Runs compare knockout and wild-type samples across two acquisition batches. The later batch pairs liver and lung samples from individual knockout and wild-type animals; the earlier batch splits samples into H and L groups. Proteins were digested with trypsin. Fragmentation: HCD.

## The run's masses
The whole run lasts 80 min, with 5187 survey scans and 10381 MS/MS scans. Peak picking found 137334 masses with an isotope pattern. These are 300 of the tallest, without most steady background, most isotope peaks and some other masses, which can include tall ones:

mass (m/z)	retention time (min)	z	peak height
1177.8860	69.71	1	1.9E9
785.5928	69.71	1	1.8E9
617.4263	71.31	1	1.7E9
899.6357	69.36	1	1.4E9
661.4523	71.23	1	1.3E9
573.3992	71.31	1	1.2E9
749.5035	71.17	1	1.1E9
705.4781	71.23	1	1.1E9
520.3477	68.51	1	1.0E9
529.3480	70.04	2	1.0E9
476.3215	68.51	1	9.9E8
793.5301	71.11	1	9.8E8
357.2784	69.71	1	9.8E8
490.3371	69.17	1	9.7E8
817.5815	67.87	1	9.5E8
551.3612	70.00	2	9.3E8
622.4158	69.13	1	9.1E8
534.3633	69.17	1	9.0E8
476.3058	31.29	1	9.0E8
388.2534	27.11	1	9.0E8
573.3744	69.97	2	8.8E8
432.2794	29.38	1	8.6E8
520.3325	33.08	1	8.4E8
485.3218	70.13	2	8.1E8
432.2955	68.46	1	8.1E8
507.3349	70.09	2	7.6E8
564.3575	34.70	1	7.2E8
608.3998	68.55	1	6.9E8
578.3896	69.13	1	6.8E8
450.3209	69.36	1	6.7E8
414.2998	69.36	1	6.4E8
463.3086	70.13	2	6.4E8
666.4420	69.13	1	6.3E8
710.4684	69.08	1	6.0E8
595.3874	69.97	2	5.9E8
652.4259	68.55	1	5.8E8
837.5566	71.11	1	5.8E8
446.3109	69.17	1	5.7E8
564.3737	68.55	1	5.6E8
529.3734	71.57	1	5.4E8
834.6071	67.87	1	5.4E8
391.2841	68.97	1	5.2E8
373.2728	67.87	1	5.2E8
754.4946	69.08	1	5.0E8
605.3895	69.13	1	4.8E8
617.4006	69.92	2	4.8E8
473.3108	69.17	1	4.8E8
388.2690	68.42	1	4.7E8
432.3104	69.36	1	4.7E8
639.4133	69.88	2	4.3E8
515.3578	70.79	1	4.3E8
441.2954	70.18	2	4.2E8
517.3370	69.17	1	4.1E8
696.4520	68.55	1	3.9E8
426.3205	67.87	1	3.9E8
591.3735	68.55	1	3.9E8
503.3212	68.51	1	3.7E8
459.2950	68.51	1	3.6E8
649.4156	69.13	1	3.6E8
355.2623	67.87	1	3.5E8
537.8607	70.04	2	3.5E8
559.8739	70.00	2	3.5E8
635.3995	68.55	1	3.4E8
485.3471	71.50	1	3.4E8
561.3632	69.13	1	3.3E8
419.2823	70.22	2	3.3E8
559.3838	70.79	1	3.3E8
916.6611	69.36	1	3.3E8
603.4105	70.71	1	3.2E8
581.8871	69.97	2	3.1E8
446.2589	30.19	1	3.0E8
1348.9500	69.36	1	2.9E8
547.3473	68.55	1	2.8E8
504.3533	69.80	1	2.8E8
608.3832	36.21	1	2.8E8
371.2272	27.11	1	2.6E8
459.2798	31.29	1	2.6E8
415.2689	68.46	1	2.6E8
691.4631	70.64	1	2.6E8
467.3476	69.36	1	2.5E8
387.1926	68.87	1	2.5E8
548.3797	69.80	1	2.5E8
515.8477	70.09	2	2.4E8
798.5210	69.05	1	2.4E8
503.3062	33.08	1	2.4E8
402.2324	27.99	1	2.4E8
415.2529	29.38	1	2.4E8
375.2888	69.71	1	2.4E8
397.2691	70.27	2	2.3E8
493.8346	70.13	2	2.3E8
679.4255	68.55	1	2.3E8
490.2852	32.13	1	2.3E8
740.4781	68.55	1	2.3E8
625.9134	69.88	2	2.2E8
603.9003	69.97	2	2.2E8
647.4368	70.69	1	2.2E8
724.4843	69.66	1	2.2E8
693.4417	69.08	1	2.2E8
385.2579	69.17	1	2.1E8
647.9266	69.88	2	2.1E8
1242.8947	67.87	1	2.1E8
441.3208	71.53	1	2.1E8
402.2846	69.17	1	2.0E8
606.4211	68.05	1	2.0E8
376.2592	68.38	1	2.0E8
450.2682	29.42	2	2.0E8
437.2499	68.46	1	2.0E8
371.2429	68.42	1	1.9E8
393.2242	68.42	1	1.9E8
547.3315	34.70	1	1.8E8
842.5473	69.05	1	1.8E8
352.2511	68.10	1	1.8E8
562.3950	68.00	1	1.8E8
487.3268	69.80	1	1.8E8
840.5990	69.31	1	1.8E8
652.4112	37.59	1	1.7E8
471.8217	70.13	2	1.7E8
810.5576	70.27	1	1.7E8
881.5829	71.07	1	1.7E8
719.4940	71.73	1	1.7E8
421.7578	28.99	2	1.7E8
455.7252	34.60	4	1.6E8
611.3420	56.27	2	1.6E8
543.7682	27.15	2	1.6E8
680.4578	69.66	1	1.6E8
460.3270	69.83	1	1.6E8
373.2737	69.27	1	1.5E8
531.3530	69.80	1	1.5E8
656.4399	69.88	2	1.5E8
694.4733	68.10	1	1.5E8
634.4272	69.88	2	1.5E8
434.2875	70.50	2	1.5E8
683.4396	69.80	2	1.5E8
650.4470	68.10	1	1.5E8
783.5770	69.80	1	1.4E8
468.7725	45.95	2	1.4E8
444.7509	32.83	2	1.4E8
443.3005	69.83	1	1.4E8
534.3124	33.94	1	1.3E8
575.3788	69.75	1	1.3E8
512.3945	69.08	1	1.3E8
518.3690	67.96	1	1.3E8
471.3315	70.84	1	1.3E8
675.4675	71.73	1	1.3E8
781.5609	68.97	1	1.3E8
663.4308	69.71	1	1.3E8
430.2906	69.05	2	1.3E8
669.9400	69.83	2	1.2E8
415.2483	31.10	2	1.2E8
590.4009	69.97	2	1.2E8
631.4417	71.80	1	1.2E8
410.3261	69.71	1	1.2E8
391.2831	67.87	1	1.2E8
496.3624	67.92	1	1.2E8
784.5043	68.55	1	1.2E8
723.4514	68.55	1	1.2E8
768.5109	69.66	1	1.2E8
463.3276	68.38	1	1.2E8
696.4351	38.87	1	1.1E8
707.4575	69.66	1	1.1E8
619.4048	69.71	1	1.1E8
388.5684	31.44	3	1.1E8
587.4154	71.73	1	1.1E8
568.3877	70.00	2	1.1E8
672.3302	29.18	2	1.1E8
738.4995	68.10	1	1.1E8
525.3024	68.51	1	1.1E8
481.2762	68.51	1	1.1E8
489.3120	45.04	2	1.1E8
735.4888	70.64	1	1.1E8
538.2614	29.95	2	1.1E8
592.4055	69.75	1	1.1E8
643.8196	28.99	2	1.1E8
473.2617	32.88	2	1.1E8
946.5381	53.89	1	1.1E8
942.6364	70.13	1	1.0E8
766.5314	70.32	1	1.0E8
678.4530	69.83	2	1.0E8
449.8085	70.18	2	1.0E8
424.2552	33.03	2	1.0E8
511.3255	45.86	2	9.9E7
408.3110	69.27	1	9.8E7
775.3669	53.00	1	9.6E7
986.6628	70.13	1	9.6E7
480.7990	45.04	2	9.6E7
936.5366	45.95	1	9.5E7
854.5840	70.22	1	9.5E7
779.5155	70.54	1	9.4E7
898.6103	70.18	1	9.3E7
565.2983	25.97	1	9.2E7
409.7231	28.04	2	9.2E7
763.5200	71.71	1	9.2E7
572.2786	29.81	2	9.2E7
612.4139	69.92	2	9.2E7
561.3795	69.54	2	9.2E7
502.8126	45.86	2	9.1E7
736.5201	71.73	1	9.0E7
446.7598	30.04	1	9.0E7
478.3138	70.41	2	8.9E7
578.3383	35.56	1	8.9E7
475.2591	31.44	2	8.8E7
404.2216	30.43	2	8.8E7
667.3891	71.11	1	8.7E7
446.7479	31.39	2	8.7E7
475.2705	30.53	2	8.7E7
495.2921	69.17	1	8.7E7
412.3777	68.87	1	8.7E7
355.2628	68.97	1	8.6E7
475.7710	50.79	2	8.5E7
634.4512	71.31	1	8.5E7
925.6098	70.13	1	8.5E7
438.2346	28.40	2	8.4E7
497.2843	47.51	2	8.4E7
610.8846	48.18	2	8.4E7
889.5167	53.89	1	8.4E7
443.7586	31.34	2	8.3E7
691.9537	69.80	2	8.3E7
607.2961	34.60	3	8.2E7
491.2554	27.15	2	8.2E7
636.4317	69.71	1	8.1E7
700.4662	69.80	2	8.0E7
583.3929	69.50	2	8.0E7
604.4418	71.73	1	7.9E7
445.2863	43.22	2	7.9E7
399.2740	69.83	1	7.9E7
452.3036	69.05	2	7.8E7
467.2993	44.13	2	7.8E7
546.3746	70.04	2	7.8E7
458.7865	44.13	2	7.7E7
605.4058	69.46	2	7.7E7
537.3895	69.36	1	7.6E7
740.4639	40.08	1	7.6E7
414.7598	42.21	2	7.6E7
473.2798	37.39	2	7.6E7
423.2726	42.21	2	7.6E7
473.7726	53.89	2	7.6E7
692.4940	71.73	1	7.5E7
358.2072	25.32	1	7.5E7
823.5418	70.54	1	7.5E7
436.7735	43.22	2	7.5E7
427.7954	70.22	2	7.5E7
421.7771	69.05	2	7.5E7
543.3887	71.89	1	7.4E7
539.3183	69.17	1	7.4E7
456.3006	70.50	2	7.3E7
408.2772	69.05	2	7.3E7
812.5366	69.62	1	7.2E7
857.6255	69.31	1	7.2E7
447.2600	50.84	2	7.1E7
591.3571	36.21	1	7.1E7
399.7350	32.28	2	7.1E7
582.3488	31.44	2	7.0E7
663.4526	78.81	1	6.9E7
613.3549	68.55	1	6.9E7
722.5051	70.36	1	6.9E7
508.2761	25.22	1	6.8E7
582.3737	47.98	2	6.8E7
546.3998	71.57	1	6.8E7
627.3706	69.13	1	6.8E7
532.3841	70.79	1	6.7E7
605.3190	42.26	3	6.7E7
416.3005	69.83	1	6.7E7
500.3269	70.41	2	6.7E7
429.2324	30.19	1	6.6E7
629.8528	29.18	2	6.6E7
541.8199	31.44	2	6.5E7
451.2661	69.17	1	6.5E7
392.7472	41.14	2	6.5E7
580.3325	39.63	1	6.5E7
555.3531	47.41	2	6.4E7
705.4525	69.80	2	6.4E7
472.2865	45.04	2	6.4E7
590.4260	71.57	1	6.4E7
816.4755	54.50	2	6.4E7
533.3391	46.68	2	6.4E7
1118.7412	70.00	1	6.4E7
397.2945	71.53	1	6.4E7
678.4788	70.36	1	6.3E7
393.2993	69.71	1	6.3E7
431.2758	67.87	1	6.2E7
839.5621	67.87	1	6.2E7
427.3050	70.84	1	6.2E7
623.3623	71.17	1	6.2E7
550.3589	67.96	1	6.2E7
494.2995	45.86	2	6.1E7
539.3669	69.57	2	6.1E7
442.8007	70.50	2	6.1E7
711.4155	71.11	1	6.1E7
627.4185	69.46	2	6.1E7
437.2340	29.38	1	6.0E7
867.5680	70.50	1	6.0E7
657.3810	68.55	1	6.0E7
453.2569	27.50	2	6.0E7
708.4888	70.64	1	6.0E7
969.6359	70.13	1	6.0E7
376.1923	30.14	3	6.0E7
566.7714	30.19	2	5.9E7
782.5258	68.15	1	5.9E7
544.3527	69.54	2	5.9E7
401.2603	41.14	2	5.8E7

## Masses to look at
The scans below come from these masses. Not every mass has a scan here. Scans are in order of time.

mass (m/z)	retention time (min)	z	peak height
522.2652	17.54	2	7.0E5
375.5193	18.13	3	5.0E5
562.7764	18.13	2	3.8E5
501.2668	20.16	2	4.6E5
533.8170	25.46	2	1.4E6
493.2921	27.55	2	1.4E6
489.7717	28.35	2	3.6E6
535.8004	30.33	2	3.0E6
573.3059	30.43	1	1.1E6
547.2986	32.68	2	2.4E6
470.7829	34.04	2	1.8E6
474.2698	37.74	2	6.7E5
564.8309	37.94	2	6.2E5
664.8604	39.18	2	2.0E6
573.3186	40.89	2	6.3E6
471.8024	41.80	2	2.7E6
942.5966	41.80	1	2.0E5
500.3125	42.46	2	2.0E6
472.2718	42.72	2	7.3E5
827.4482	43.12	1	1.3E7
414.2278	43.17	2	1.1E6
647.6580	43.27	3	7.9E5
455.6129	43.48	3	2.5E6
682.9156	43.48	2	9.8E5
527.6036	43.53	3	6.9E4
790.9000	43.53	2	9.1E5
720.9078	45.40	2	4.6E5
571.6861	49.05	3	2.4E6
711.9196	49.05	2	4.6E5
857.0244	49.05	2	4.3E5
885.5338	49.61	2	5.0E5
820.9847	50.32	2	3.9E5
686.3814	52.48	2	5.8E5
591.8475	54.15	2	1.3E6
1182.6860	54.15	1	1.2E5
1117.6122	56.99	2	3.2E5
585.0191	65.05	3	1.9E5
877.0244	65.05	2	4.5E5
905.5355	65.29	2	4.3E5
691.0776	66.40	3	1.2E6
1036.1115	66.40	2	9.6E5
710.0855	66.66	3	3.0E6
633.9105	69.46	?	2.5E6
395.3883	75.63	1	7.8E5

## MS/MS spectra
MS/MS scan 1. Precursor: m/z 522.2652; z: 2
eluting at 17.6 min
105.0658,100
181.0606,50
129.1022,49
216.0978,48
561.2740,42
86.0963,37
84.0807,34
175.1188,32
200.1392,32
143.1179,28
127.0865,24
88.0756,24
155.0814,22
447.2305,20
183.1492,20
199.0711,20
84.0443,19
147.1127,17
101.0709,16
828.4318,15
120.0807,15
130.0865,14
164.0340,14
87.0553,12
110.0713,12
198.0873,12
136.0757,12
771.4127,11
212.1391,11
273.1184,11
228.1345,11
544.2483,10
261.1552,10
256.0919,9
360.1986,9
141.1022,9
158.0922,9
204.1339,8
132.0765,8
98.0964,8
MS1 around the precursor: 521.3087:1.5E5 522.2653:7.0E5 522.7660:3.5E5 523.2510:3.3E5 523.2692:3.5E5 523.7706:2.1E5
Annotation:
175.12	y1 +R
360.20	y3 +AN
447.23	y4 +S
561.27	y5 +N
771.41	y7 +PI
828.43	y8 +G
216.10	b2 +SQ
273.12	b3 +G
158.09	y1-NH3
544.25	y5-NH3
198.09	b2-H2O
199.07	b2-NH3
256.09	b3-NH3
84.04	imm. Q-NH3
86.10	imm. L/I
87.06	imm. N
101.07	imm. Q
Sequence: SQGPINSANR (99%)

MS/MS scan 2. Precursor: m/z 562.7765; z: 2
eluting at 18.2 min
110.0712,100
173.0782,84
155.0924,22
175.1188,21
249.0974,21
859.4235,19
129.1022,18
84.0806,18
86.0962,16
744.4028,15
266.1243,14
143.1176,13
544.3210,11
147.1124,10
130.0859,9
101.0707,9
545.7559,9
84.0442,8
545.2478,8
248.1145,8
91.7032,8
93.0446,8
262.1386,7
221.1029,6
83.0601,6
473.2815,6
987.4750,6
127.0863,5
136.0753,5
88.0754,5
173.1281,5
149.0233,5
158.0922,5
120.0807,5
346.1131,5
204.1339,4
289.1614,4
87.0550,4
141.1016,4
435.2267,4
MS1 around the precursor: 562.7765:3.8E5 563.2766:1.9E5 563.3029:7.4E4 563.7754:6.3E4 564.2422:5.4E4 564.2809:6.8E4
Annotation:
175.12	y1 +R
289.16	y2 +N
473.28	y4 +AI
544.32	y5 +A
744.40	y7 +AE
859.42	y8 +D
987.48	y9 +Q
266.12	b2 +HQ
158.09	y1-NH3
248.11	b2-H2O
249.10	b2-NH3
84.04	imm. E-H2O
86.10	imm. L/I
87.06	imm. N
101.07	imm. Q
110.07	imm. H
Sequence: HQDAEAAINR (99%)

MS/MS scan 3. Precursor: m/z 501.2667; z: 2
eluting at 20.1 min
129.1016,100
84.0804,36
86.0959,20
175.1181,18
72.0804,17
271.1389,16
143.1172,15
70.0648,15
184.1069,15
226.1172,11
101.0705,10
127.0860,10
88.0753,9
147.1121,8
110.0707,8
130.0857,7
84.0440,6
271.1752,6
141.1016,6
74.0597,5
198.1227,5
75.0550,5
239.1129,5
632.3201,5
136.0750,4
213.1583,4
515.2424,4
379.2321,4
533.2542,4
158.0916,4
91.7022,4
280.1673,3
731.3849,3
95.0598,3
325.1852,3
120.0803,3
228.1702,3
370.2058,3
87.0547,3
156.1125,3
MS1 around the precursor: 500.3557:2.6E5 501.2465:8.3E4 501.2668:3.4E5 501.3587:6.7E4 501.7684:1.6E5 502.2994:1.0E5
Annotation:
147.11	y1 +K
533.25	y4 +EQE
632.32	y5 +V
731.38	y6 +V
271.14	b2 +(cam)-VN
370.21	b3 +V
130.09	y1-NH3
515.24	y4-H2O
129.10	a1
72.08	imm. V
84.04	imm. E-H2O
84.08	imm. K-NH3
87.05	imm. N
101.07	imm. Q
Sequence: (cam)-VNVVEQEK (65%)

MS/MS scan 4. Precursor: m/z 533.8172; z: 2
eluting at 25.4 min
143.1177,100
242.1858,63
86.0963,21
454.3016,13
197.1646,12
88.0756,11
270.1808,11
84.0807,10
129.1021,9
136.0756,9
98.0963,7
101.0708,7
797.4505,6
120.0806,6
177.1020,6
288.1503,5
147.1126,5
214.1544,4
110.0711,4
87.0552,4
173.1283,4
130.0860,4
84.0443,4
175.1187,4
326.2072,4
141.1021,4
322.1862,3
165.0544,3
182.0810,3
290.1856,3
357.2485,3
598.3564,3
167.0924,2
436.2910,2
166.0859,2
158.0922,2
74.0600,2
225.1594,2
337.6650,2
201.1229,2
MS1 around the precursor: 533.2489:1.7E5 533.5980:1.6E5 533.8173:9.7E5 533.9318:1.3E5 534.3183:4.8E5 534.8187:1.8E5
Annotation:
147.11	y1 +K
357.25	y3 +PL
454.30	y4 +P
598.36	y6 +GS
797.45	y8 +AQ
270.18	b2 +(cam)-LV
129.10	y1-H2O
130.09	y1-NH3
436.29	y4-H2O
143.12	a1
242.19	a2
84.04	imm. Q-NH3
84.08	imm. K-NH3
86.10	imm. L/I
101.07	imm. Q
Sequence: (cam)-LVAQGSPPLK (75%)

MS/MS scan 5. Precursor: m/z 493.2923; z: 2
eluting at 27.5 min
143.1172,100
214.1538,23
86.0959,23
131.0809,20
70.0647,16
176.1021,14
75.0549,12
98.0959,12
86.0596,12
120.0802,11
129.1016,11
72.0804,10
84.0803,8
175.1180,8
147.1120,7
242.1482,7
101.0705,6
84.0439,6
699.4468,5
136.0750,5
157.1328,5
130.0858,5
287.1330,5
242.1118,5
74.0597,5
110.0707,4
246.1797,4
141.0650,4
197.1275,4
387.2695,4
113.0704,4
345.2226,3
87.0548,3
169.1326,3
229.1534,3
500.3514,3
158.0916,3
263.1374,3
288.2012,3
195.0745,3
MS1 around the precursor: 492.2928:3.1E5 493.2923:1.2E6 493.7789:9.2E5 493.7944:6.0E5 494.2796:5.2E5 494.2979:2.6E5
Annotation:
175.12	y1 +R
288.20	y2 +L
387.27	y3 +V
500.35	y4 +I
699.45	y6 +AQ
287.13	b2 +(cam)-TQ
158.09	y1-NH3
131.08	a1
72.08	imm. V
74.06	imm. T
84.04	imm. Q-NH3
86.10	imm. L/I
101.07	imm. Q
Sequence: (cam)-TQAQIVLR (75%)

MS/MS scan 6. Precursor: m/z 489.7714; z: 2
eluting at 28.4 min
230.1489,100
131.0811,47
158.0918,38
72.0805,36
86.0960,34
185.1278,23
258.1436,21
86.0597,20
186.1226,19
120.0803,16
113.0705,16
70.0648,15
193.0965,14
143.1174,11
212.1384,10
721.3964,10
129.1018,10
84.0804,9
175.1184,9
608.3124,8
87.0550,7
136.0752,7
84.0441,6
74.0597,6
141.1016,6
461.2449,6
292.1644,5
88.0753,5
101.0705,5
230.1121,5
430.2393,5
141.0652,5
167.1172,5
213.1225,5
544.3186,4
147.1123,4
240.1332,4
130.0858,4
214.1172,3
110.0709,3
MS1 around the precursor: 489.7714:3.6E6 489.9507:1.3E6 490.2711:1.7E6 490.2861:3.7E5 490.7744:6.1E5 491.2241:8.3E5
Annotation:
175.12	y1 +R
461.24	y4 +SAQ
608.31	y5 +F
721.40	y6 +I
258.14	b2 +KE
158.09	y1-NH3
240.13	b2-H2O
230.15	a2
84.04	imm. E-H2O
84.08	imm. K-NH3
86.10	imm. L/I
101.07	imm. Q
120.08	imm. F
Sequence: KEIFSAQR (98%)

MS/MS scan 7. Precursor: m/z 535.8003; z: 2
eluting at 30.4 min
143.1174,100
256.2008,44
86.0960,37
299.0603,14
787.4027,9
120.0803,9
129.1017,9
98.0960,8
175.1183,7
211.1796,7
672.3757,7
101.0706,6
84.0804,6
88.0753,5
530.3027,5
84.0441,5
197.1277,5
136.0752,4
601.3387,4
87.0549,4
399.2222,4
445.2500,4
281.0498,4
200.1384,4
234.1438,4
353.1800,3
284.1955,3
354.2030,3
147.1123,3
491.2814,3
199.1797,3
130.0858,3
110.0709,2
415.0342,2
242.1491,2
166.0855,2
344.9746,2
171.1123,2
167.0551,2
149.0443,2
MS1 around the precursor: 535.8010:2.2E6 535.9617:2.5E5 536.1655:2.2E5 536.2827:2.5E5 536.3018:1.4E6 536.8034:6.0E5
Annotation:
175.12	y1 +R
530.30	y5
601.34	y6 +A
672.38	y7 +A
787.40	y8 +D
171.11	b1 +(cam)-L
284.20	b2 +L
399.22	b3 +D
143.12	a1
256.20	a2
86.10	imm. L/I
87.05	imm. N
Sequence: (cam)-LLDAAGANLR (75%)

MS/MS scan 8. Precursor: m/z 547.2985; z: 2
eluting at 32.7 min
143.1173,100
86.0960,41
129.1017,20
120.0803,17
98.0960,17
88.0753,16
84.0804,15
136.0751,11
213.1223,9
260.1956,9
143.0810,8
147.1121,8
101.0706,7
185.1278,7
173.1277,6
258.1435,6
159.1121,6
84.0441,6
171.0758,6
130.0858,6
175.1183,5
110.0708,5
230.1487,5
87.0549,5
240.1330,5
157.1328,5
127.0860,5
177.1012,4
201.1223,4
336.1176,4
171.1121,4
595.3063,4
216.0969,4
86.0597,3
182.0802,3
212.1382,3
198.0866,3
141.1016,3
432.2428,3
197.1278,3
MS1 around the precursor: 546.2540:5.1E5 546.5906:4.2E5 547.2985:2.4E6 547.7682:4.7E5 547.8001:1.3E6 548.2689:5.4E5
Annotation:
147.11	y1 +K
260.20	y2 +L
432.24	y4 +GD
595.31	y5 +Y
171.11	b1 +(cam)-I
258.14	b2 +S
129.10	y1-H2O
130.09	y1-NH3
240.13	b2-H2O
143.12	a1
230.15	a2
198.09	int. SQ-H2O
216.10	int. SQ
336.12	int. YGD
84.04	imm. Q-NH3
84.08	imm. K-NH3
86.10	imm. L/I
101.07	imm. Q
136.08	imm. Y
Sequence: (cam)-ISQLYGDLK (75%)

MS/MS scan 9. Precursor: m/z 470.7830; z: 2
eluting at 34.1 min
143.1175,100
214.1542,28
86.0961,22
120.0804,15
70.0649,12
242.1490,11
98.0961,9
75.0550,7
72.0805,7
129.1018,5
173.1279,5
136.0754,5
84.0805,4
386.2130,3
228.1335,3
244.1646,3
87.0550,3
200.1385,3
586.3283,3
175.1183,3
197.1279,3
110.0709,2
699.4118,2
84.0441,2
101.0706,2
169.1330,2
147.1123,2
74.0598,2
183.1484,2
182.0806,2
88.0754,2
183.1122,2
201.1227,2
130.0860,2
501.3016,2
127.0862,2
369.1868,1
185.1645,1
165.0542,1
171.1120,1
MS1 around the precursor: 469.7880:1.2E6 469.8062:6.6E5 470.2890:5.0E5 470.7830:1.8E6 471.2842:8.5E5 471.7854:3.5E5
Annotation:
175.12	y1 +R
386.21	y3 +PN
586.33	y5 +SI
699.41	y6 +I
171.11	b1 +(cam)-L
242.15	b2 +A
369.19	y3-NH3
143.12	a1
214.15	a2
173.13	int. IS-CO
183.11	int. IS-H2O
201.12	int. IS
70.06	imm. P
86.10	imm. L/I
87.06	imm. N
Sequence: (cam)-LAISIPNR (55%)

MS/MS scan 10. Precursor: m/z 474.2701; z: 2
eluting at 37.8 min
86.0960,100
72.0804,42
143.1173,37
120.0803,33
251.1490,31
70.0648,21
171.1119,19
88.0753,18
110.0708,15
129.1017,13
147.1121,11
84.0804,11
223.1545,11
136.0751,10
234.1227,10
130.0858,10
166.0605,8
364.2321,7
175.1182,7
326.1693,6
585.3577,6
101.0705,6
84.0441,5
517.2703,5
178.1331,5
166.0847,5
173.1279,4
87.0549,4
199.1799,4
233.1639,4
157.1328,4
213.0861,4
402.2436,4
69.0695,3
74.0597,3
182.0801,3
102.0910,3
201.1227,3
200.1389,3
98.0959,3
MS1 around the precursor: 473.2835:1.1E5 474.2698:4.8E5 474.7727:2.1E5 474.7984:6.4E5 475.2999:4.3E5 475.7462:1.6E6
Annotation:
175.12	y1 +R
402.24	y3 +IN
517.27	y4 +D
171.11	b2 +VA
143.12	a2
72.08	imm. V
86.10	imm. L/I
87.05	imm. N
120.08	imm. F
Sequence: VAIFDINR (35%)

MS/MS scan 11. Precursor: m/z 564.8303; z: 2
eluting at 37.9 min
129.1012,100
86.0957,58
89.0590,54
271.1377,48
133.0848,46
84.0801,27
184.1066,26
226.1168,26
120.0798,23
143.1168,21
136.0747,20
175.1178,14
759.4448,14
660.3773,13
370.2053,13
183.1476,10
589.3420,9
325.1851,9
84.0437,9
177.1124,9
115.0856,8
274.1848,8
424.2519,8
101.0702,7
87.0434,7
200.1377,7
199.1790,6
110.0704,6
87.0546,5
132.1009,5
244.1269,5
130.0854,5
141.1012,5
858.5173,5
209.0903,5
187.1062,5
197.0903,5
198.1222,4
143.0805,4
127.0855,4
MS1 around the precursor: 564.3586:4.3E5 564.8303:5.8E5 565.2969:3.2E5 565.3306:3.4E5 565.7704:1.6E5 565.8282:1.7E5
Annotation:
175.12	y1 +R
589.34	y5
660.38	y6 +A
759.44	y7 +V
858.52	y8 +V
271.14	b2 +(cam)-VN
370.21	b3 +V
129.10	a1
226.12	int. APG
325.19	int. VAPG
86.10	imm. L/I
87.05	imm. N
120.08	imm. F
Sequence: (cam)-VNVVAPGFIR (70%)

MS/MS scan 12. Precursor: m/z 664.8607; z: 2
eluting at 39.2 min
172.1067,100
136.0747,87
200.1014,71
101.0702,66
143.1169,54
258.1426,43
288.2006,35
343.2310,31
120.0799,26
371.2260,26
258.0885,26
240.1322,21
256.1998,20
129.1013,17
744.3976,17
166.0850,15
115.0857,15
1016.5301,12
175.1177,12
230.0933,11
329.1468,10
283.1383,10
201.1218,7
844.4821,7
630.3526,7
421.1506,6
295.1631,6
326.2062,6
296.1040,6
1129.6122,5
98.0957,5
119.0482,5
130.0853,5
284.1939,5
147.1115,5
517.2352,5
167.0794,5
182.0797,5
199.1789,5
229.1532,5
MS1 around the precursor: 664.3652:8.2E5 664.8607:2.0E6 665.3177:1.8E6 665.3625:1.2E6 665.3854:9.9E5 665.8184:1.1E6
Annotation:
175.12	y1 +R
288.20	y2 +I
630.35	y5 +VQD
844.48	y7 +TL
1016.53	y9 +GD
1129.61	y10 +I
200.10	b2 +(cam)-AA
101.07	a1
172.11	a2
Sequence: (cam)-AAIGDTLVQDIR (70%)

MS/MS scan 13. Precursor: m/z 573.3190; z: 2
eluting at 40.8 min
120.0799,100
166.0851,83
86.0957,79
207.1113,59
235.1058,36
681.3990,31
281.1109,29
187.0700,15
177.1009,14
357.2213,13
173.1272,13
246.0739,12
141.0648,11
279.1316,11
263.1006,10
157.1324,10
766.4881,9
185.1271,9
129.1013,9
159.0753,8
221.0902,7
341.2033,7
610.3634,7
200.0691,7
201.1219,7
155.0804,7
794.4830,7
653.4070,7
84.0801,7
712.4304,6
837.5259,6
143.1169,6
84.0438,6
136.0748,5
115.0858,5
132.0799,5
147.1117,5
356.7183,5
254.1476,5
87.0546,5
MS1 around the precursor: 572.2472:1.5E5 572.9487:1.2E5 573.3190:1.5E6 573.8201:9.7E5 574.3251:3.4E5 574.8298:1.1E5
Annotation:
166.09	y1 +F
281.11	y2 +D
201.12	b2 +SL
357.22	b3 +R
610.36	b6 +PGV
681.40	b7 +A
341.20	b7++
794.48	b8 +I
263.10	y2-H2O
173.13	a2
653.41	a7
766.49	a8
155.08	int. PG
157.13	int. AI-CO
159.08	int. AD-CO
185.13	int. AI
187.07	int. AD
254.15	int. PGV
86.10	imm. L/I
120.08	imm. F
Sequence: SLRPGVAIADF (99%)

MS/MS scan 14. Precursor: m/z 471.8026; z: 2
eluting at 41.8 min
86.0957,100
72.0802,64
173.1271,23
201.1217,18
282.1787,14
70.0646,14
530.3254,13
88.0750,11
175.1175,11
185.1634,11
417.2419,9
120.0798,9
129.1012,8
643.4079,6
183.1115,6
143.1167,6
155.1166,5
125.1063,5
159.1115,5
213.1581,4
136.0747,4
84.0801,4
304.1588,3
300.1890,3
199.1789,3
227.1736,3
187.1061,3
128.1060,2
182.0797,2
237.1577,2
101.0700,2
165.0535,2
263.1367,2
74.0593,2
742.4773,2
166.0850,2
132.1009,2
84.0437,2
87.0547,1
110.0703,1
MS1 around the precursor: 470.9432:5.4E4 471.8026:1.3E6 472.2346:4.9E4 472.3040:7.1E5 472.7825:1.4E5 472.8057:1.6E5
Annotation:
175.12	y1 +R
304.16	y2 +E
417.24	y3 +L
530.33	y4 +L
643.41	y5 +L
742.48	y6 +V
201.12	b2 +LS
300.19	b3 +V
183.11	b2-H2O
282.18	b3-H2O
173.13	a2
159.11	int. SV-CO
185.16	int. VL-CO
187.11	int. SV
199.18	int. LL-CO
213.16	int. VL
227.17	int. LL
72.08	imm. V
84.04	imm. E-H2O
86.10	imm. L/I
Sequence: LSVLLLER (99%)

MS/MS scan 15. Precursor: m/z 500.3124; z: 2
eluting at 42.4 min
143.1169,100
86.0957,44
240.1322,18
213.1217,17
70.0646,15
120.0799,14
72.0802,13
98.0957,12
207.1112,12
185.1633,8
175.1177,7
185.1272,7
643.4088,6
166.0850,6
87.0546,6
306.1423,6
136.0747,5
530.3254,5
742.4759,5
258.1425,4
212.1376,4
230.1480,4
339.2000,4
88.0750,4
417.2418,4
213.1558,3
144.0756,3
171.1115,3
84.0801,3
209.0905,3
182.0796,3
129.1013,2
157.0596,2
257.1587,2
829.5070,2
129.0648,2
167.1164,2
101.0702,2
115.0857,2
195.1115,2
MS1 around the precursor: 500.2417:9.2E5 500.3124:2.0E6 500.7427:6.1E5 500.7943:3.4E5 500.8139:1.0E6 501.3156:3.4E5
Against scan 14, the neutral mass is about 57.02 Da heavier. Recurring here: scan 14's y1, y3, y4, y5 and y6. Moved by the same mass: that scan's b2 to 258.14.
Annotation:
175.12	y1 +R
417.24	y3 +LE
530.33	y4 +L
643.41	y5 +L
742.48	y6 +V
829.51	y7 +S
171.11	b1 +(cam)-L
258.14	b2 +S
240.13	b2-H2O
339.20	b3-H2O
143.12	a1
230.15	a2
185.16	int. VL-CO
213.16	int. VL
72.08	imm. V
86.10	imm. L/I
Sequence: (cam)-LSVLLLER (90%)

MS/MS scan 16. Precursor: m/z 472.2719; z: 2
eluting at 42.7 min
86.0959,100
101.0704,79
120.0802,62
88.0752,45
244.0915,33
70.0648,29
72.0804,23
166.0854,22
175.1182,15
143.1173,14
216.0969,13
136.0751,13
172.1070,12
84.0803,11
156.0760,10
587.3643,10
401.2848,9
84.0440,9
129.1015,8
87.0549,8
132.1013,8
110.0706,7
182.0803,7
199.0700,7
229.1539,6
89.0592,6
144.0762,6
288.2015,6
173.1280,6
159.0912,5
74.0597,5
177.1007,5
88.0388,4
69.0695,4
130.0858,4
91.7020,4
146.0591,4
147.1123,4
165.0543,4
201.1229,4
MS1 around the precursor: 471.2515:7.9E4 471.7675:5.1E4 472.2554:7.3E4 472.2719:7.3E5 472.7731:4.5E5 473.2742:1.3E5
Annotation:
175.12	y1 +R
288.20	y2 +I
401.28	y3 +L
587.36	y4 +W
244.09	b2 +(cam)-AD
101.07	a1
216.10	a2
86.10	imm. L/I
88.04	imm. D
159.09	imm. W
Sequence: (cam)-ADIWLIR (65%)

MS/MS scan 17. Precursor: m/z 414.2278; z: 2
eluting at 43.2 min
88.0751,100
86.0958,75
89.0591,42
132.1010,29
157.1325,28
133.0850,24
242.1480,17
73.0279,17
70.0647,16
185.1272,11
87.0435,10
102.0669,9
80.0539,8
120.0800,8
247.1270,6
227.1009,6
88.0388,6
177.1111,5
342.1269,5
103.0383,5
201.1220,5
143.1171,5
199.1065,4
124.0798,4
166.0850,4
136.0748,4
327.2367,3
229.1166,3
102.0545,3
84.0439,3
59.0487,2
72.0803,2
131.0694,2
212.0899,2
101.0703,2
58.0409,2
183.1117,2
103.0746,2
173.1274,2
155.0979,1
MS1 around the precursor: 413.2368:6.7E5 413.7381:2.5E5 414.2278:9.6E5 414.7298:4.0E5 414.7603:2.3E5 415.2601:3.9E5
Annotation:
132.10	y1 +L
247.13	y2 +D
185.13	b2 +AI
242.15	b3 +G
229.12	y2-H2O
157.13	a2
342.13	int. PED
70.06	imm. P
84.04	imm. E-H2O
86.10	imm. L/I
88.04	imm. D
102.05	imm. E
Sequence: AIGLPEDL (90%)

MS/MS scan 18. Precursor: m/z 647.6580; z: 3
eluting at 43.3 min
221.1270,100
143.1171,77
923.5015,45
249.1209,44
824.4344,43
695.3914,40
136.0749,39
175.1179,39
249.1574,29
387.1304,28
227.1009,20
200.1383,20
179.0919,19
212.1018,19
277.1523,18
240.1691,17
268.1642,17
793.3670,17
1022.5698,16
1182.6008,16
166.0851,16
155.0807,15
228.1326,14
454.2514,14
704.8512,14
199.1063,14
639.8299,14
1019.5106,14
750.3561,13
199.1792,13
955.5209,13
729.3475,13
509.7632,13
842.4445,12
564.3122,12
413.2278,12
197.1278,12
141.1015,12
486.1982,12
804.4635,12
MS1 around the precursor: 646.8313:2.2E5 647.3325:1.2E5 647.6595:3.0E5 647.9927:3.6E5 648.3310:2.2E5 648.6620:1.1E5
Annotation:
175.12	y1 +R
454.25	y4 +HAA
695.39	y7 +GAL
824.43	y8 +E
923.50	y9 +V
1022.57	y10 +V
1182.60	y11 +C(cam)
704.85	y13++ +PE
249.12	b2 +TF
221.13	a2
199.11	int. PE-CO
227.10	int. PE
387.13	int. PEC(cam)
486.20	int. PEC(cam)V
Sequence: TFVGQPEC(cam)VVEGALHAAR (99%)

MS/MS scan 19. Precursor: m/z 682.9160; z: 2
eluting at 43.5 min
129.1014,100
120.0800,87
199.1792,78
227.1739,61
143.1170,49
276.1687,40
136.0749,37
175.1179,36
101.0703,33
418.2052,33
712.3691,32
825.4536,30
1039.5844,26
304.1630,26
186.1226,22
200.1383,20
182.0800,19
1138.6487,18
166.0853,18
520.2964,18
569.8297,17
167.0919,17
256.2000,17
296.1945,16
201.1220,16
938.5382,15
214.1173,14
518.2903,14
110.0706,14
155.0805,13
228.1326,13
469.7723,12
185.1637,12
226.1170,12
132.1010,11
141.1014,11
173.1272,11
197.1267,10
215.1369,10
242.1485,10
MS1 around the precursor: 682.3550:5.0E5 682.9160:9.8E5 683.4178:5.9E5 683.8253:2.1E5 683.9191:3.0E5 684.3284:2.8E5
Annotation:
175.12	y1 +R
304.16	y2 +E
518.29	y4 +TL
712.37	y5 +H(cam)
825.45	y6 +L
938.54	y7 +L
469.77	y7++
1039.58	y8 +T
520.30	y8++
1138.65	y9 +V
569.83	y9++
227.17	b2 +IL
199.18	a2
110.07	imm. H
Sequence: ILVTLLH(cam)TLER (90%)

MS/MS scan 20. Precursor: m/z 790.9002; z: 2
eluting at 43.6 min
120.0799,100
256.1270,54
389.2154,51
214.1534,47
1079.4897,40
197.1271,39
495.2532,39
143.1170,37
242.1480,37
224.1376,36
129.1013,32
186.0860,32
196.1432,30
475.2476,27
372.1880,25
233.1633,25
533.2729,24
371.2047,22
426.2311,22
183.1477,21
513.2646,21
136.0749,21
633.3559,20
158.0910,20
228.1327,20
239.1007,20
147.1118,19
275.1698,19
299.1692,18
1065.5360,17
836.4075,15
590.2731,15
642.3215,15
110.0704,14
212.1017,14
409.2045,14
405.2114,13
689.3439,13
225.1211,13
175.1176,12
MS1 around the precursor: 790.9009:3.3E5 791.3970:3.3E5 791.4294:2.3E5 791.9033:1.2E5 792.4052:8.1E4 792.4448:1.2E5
Annotation:
147.11	y1 +K
275.17	y3 +GA
475.25	y5 +AE
590.27	y6 +D
689.34	y7 +V
836.41	y8 +F
1079.49	y11 +GGE
242.15	b2 +QL
389.22	b3 +F
129.10	y1-H2O
224.14	b2-H2O
225.12	b2-NH3
371.20	b3-H2O
372.19	b3-NH3
214.15	a2
228.13	int. IGG
120.08	imm. F
Sequence: QLFIGGEFVDAEGAK (99%)

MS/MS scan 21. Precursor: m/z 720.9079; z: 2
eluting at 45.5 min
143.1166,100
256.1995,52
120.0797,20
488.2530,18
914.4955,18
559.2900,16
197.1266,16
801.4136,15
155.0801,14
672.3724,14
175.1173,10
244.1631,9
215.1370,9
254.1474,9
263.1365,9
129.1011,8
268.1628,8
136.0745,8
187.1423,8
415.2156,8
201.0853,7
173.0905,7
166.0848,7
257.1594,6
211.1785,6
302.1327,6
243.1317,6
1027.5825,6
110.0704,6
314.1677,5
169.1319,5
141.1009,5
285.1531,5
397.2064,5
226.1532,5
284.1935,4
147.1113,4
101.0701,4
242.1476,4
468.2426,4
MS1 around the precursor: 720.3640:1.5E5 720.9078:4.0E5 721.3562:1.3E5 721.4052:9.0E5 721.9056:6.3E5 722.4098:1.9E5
Annotation:
175.12	y1 +R
672.37	b6
801.41	b7 +E
914.50	b8 +I
1027.58	b9 +I
Sequence: SSIRVEEIIPAAR (45%); (cam)-IIPGVVDGEFLPK (5%)
Another sequence also explains some of the peaks.

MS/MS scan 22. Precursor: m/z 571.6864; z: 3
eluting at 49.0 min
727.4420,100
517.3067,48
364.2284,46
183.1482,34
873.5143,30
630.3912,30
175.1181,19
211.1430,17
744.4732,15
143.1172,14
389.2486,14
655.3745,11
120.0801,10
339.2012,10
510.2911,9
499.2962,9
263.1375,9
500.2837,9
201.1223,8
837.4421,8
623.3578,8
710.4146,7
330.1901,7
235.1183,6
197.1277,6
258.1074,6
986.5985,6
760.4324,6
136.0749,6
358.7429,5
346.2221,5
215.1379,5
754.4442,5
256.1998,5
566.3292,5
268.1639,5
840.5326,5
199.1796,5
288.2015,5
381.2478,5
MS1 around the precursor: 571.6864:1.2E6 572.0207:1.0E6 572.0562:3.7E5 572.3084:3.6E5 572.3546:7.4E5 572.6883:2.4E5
Annotation:
175.12	y1 +R
288.20	y2 +L
389.25	y3 +T
517.31	y4 +Q
630.39	y5 +L
727.44	y6 +P
840.53	y7 +L
364.23	b3 +LLH
744.47	b7
873.51	b8 +E
986.60	b9 +L
499.30	y4-H2O
500.28	y4-NH3
710.41	y6-NH3
346.22	b3-H2O
199.18	a2
183.15	int. PL-CO
197.13	int. TL-H2O
211.14	int. PL
215.14	int. TL
235.12	int. HP
268.16	int. PLG
339.20	int. PLQ
381.25	int. PLGI
510.29	int. PLGIE
Sequence: LLHPLGIELPLQTLR (99%)

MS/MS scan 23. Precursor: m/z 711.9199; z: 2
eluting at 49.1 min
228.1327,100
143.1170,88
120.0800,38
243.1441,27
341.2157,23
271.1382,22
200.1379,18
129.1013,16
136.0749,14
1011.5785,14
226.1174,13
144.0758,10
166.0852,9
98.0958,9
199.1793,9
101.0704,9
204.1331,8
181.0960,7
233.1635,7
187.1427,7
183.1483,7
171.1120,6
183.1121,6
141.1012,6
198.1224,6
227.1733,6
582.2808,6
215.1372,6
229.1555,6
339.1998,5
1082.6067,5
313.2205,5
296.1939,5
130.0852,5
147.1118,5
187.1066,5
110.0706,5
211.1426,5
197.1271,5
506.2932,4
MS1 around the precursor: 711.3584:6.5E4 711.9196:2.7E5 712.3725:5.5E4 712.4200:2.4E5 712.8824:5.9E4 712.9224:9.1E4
Annotation:
147.11	y1 +K
204.13	y2 +G
1011.58	y9
506.29	y9++
1082.61	y10 +A
171.11	b1 +(cam)-L
228.13	b2 +G
341.22	b3 +I
129.10	y1-H2O
130.09	y1-NH3
187.11	y2-NH3
143.12	a1
200.14	a2
313.22	a3
198.12	int. PQ-CO
199.18	int. LL-CO
226.12	int. PQ
227.17	int. LL
339.20	int. PQI
582.28	int. PQIQD
101.07	imm. Q
Sequence: (cam)-LGIAPQIQDLLGK (85%)

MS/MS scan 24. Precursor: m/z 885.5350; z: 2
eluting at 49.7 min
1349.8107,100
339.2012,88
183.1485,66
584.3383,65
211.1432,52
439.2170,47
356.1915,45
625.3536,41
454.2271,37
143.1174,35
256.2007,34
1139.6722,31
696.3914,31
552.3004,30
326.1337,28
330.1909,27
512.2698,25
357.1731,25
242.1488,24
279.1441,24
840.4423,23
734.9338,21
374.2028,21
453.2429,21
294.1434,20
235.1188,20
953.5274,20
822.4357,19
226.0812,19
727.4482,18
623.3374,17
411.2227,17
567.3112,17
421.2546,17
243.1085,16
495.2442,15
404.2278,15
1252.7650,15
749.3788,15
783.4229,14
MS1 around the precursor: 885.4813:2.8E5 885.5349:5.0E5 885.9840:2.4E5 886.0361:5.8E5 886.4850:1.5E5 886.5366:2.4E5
Annotation:
727.45	y6
1139.67	y10
1252.77	y11 +L
1349.81	y12 +P
421.25	b3 +LLH(cam)
Sequence: LLH(cam)PLGIELPLQTLR (30%)

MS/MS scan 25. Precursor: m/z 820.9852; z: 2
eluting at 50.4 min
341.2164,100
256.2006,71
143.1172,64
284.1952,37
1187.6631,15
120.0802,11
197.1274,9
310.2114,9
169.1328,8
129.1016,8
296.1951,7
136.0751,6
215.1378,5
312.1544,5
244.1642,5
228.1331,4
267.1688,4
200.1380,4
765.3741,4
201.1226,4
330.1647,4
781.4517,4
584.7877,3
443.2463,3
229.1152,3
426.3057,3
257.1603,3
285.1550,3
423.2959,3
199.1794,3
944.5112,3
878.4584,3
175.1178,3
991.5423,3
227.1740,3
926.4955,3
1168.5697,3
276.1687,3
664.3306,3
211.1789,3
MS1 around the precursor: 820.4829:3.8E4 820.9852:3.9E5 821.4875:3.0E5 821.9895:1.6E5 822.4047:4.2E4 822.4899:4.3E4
Annotation:
244.16	y2 +PK
664.33	y5 +EQY
765.37	y6 +T
878.46	y7 +I
991.54	y8 +I
1187.66	y10 +PV
284.20	b2 +(cam)-IL
341.22	b3 +G
129.10	y1-H2O
143.12	a1
256.20	a2
169.13	int. PV-CO
197.13	int. PV
199.18	int. II-CO
215.14	int. IT
227.17	int. II
310.21	int. IPV
423.30	int. IPVI
136.08	imm. Y
Sequence: (cam)-ILGIPVIITEQYPK (70%)

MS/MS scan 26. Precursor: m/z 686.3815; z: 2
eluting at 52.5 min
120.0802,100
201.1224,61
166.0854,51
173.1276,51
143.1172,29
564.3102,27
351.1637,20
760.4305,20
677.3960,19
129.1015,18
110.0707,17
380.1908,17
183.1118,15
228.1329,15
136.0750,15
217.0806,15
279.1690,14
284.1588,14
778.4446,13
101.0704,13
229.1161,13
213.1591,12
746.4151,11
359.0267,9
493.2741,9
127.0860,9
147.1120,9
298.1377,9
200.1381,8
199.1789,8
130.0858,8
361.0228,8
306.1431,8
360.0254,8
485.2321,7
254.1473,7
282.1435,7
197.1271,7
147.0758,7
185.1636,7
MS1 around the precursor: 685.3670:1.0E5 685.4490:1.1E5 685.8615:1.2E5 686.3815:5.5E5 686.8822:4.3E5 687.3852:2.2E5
Annotation:
166.09	y1 +F
279.17	y2 +L
380.19	b3 +LEH
493.27	b4 +L
564.31	b5 +A
677.40	b6 +I
778.44	b7 +T
760.43	b7-H2O
173.13	int. TV-CO
183.11	int. TV-H2O
201.12	int. TV
217.08	int. TD
229.12	int. DL
110.07	imm. H
120.08	imm. F
Sequence: LEHLAITVTDLF (99%)

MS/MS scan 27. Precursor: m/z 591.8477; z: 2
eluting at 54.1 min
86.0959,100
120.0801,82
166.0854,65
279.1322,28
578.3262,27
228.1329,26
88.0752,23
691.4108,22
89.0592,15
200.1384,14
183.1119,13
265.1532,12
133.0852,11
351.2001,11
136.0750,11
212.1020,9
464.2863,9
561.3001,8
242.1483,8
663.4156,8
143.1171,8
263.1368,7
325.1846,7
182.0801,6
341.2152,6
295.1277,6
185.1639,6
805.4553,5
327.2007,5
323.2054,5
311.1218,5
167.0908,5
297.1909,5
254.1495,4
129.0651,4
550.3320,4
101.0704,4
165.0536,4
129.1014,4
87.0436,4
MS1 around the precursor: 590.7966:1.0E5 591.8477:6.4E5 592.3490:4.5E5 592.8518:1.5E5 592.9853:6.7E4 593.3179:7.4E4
Annotation:
166.09	y1 +F
265.15	y2 +V
129.07	b2 +AG
228.13	b3 +V
325.18	b4 +P
578.33	b7 +PGV
691.41	b8 +I
805.46	b9 +N
101.07	a2
200.14	a3
297.19	a4
550.33	a7
663.42	a8
254.15	int. GVP
327.20	int. VIN
341.22	int. INI
351.20	int. GVPP
464.29	int. PPGVI
86.10	imm. L/I
120.08	imm. F
167.09	y1 M+1
Sequence: AGVPPGVINIVF (99%)

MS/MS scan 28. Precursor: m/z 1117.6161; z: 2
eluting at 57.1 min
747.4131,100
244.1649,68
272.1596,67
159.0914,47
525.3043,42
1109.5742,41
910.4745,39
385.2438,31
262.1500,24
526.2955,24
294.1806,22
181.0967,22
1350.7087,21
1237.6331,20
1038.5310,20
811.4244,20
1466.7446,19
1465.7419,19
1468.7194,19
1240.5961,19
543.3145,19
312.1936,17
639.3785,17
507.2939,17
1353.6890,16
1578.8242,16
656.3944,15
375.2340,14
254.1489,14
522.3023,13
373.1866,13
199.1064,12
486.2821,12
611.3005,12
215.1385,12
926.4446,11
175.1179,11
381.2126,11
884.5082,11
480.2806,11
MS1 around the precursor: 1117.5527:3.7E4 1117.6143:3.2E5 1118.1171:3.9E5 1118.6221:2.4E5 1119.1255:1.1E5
Annotation:
175.12	y1 +R
262.15	y2 +S
375.23	y3 +I
522.30	y4 +F
747.41	y6 +PQ
910.47	y7 +Y
1038.53	y8 +Q
1109.57	y9 +A
1237.63	y10 +Q
1350.71	y11 +L
1465.74	y12 +D
1578.82	y13 +L
272.16	b2 +(cam)-TL
385.24	b3 +L
543.31	b5 +TG
656.39	b6 +L
884.51	b8 +LD
254.15	b2-H2O
525.30	b5-H2O
244.16	a2
215.14	int. LT
373.19	int. PQF
1466.74	y12 M+1
Sequence: (cam)-TLLTGLLDLQAQYPQFISR (70%)

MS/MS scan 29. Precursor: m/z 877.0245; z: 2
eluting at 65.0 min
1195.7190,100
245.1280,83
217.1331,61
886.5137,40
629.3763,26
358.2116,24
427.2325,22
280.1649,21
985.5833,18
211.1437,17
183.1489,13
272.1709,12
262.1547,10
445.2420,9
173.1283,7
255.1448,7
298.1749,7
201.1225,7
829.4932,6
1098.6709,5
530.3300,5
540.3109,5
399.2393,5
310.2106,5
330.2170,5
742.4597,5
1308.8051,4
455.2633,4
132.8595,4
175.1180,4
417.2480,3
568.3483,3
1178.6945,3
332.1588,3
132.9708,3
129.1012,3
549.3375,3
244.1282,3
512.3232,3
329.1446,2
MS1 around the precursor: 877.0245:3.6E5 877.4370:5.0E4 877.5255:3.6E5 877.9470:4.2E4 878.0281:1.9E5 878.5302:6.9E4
Annotation:
175.12	y1 +R
272.17	y2 +P
629.38	y5 +PFL
742.46	y6 +L
829.49	y7 +S
886.51	y8 +G
985.58	y9 +V
1098.67	y10 +L
1195.72	y11 +P
1308.81	y12 +L
201.12	b2 +SL
298.17	b3 +P
445.24	b4 +F
255.14	y2-NH3
1178.69	y11-NH3
280.16	b3-H2O
427.23	b4-H2O
540.31	b5-H2O
173.13	a2
417.25	a4
183.15	int. LP-CO
211.14	int. LP
217.13	int. PF-CO
244.13	int. VGS
245.13	int. PF
310.21	int. PLV
358.21	int. LPF
455.26	int. PFLP
568.35	int. PFLPL
Sequence: SLPFLPLVGSLPFLPR (99%)

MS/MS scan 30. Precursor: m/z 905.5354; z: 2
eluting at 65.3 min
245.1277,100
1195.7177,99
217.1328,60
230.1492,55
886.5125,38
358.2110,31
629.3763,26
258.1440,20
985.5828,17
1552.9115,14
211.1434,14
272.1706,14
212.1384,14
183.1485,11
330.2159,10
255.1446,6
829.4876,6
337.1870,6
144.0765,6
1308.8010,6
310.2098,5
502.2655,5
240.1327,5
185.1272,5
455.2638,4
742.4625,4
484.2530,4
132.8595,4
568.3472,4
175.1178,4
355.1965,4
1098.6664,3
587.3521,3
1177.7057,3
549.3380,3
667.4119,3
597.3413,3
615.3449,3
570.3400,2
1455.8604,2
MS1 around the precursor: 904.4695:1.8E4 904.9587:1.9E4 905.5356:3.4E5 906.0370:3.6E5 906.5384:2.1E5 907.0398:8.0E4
Compared with scan 29, the neutral mass is about 57.02 Da heavier. The peaks in common include scan 29's y5, y6, y7, y8, y9, y10, y11 and y12. Shifted by that mass: scan 29's b2 to 258.14, b3 to 355.20, b4 to 502.27.
Annotation:
175.12	y1 +R
272.17	y2 +P
629.38	y5 +PFL
742.46	y6 +L
829.49	y7 +S
886.51	y8 +G
985.58	y9 +V
1098.67	y10 +L
1195.72	y11 +P
1308.80	y12 +L
1455.86	y13 +F
1552.91	y14 +P
258.14	b2 +(cam)-SL
355.20	b3 +P
502.27	b4 +F
615.34	b5 +L
255.14	y2-NH3
1177.71	y11-H2O
240.13	b2-H2O
337.19	b3-H2O
484.25	b4-H2O
597.34	b5-H2O
230.15	a2
587.35	a5
183.15	int. LP-CO
211.14	int. LP
217.13	int. PF-CO
245.13	int. PF
310.21	int. PLV
358.21	int. LPF
455.26	int. PFLP
568.35	int. PFLPL
667.41	int. PFLPLV
Sequence: (cam)-SLPFLPLVGSLPFLPR (55%)

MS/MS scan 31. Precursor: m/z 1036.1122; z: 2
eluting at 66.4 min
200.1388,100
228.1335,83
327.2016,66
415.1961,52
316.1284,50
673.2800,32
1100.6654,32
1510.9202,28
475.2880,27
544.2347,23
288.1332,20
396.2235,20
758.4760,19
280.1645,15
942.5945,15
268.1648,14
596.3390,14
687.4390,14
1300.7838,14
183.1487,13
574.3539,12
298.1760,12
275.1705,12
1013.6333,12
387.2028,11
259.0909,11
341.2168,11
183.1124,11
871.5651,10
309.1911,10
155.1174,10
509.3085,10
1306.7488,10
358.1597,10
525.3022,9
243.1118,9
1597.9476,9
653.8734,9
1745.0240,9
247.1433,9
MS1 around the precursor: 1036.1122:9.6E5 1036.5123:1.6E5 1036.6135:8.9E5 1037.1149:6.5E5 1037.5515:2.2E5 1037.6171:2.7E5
Annotation:
275.17	y3 +GAK
475.29	y5 +SL
574.35	y6 +V
687.44	y7 +L
758.48	y8 +A
871.57	y9 +L
942.59	y10 +A
1013.63	y11 +A
1100.67	y12 +S
1300.78	y14 +SI
1510.92	y16 +PL
1597.95	y17 +S
1745.02	y18 +F
228.13	b2 +NI
327.20	b3 +V
309.19	b3-H2O
200.14	a2
247.14	int. VF
280.16	int. SPL-H2O
298.18	int. SPL
Sequence: NIVFSPLSISAALALVSLGAK (99%)

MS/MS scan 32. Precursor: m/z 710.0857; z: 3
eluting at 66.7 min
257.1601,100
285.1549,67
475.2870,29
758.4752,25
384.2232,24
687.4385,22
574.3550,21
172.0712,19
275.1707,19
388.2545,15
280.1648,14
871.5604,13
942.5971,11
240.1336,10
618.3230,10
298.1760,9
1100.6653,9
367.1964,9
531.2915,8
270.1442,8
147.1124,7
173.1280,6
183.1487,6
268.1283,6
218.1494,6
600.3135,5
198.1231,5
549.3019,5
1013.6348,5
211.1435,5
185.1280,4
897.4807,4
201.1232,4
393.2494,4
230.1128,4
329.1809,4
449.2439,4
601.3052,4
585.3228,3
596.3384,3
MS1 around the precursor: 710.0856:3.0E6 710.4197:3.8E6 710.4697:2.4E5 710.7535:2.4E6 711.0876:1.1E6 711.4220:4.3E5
Relative to scan 31, this peptide measures about 57.03 Da heavier. The peaks in common include scan 31's y5, y6, y7, y8, y9, y10, y11 and y12. Shifted by that mass: scan 31's b2 to 285.15, b3 to 384.22.
Annotation:
147.11	y1 +K
218.15	y2 +A
275.17	y3 +G
388.25	y4 +L
475.29	y5 +S
574.36	y6 +V
687.44	y7 +L
758.48	y8 +A
871.56	y9 +L
942.60	y10 +A
1013.63	y11 +A
1100.67	y12 +S
172.07	b1 +(cam)-N
285.15	b2 +I
384.22	b3 +V
531.29	b4 +F
618.32	b5 +S
201.12	y2-NH3
268.13	b2-NH3
367.20	b3-NH3
600.31	b5-H2O
897.48	b8-H2O
257.16	a2
183.15	int. PL-CO
185.13	int. AL
211.14	int. PL
230.11	int. SAA
280.16	int. SPL-H2O
298.18	int. SPL
329.18	int. SLGA
Sequence: (cam)-NIVFSPLSISAALALVSLGAK (80%); (cam)-NIVFSPLSISAALAIVSLGAK (5%)
The sequence fits with Ile and with Leu.

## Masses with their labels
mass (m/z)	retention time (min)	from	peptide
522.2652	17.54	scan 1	SQGPINSANR
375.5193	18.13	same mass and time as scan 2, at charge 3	HQDAEAAINR
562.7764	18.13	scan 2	HQDAEAAINR
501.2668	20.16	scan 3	(cam)-VNVVEQEK (uncertain)
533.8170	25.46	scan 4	(cam)-LVAQGSPPLK (uncertain)
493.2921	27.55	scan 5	(cam)-TQAQIVLR (uncertain)
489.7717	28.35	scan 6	KEIFSAQR
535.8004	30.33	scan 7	(cam)-LLDAAGANLR (uncertain)
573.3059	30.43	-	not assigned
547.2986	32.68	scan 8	(cam)-ISQLYGDLK (uncertain)
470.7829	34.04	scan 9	(cam)-LAISIPNR (uncertain)
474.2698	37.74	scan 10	VAIFDINR (only a guess)
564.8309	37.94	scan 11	(cam)-VNVVAPGFIR (uncertain)
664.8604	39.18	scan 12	(cam)-AAIGDTLVQDIR (uncertain)
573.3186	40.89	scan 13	SLRPGVAIADF
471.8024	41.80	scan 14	LSVLLLER
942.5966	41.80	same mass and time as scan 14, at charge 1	LSVLLLER
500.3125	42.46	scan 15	(cam)-LSVLLLER
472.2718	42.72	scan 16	(cam)-ADIWLIR (uncertain)
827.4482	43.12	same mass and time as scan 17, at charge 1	AIGLPEDL
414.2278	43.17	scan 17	AIGLPEDL
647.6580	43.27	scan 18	TFVGQPEC(cam)VVEGALHAAR
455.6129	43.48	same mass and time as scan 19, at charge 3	ILVTLLH(cam)TLER
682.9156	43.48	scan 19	ILVTLLH(cam)TLER
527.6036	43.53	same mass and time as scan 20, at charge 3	QLFIGGEFVDAEGAK
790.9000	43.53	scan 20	QLFIGGEFVDAEGAK
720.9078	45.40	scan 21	SSIRVEEIIPAAR (only a guess)
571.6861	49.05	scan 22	LLHPLGIELPLQTLR
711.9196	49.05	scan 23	(cam)-LGIAPQIQDLLGK
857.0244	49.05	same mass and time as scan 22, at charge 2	LLHPLGIELPLQTLR
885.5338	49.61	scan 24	LLH(cam)PLGIELPLQTLR (only a guess)
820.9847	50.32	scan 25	(cam)-ILGIPVIITEQYPK (uncertain)
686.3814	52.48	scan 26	LEHLAITVTDLF
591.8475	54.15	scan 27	AGVPPGVINIVF
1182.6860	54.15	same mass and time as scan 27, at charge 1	AGVPPGVINIVF
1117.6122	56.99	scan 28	(cam)-TLLTGLLDLQAQYPQFISR (uncertain)
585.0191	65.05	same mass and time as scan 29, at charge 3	SLPFLPLVGSLPFLPR
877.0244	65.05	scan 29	SLPFLPLVGSLPFLPR
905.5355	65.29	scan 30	(cam)-SLPFLPLVGSLPFLPR (uncertain)
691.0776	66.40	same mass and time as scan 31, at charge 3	NIVFSPLSISAALALVSLGAK
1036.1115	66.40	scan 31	NIVFSPLSISAALALVSLGAK
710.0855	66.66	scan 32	(cam)-NIVFSPLSISAALALVSLGAK (I or L uncertain)
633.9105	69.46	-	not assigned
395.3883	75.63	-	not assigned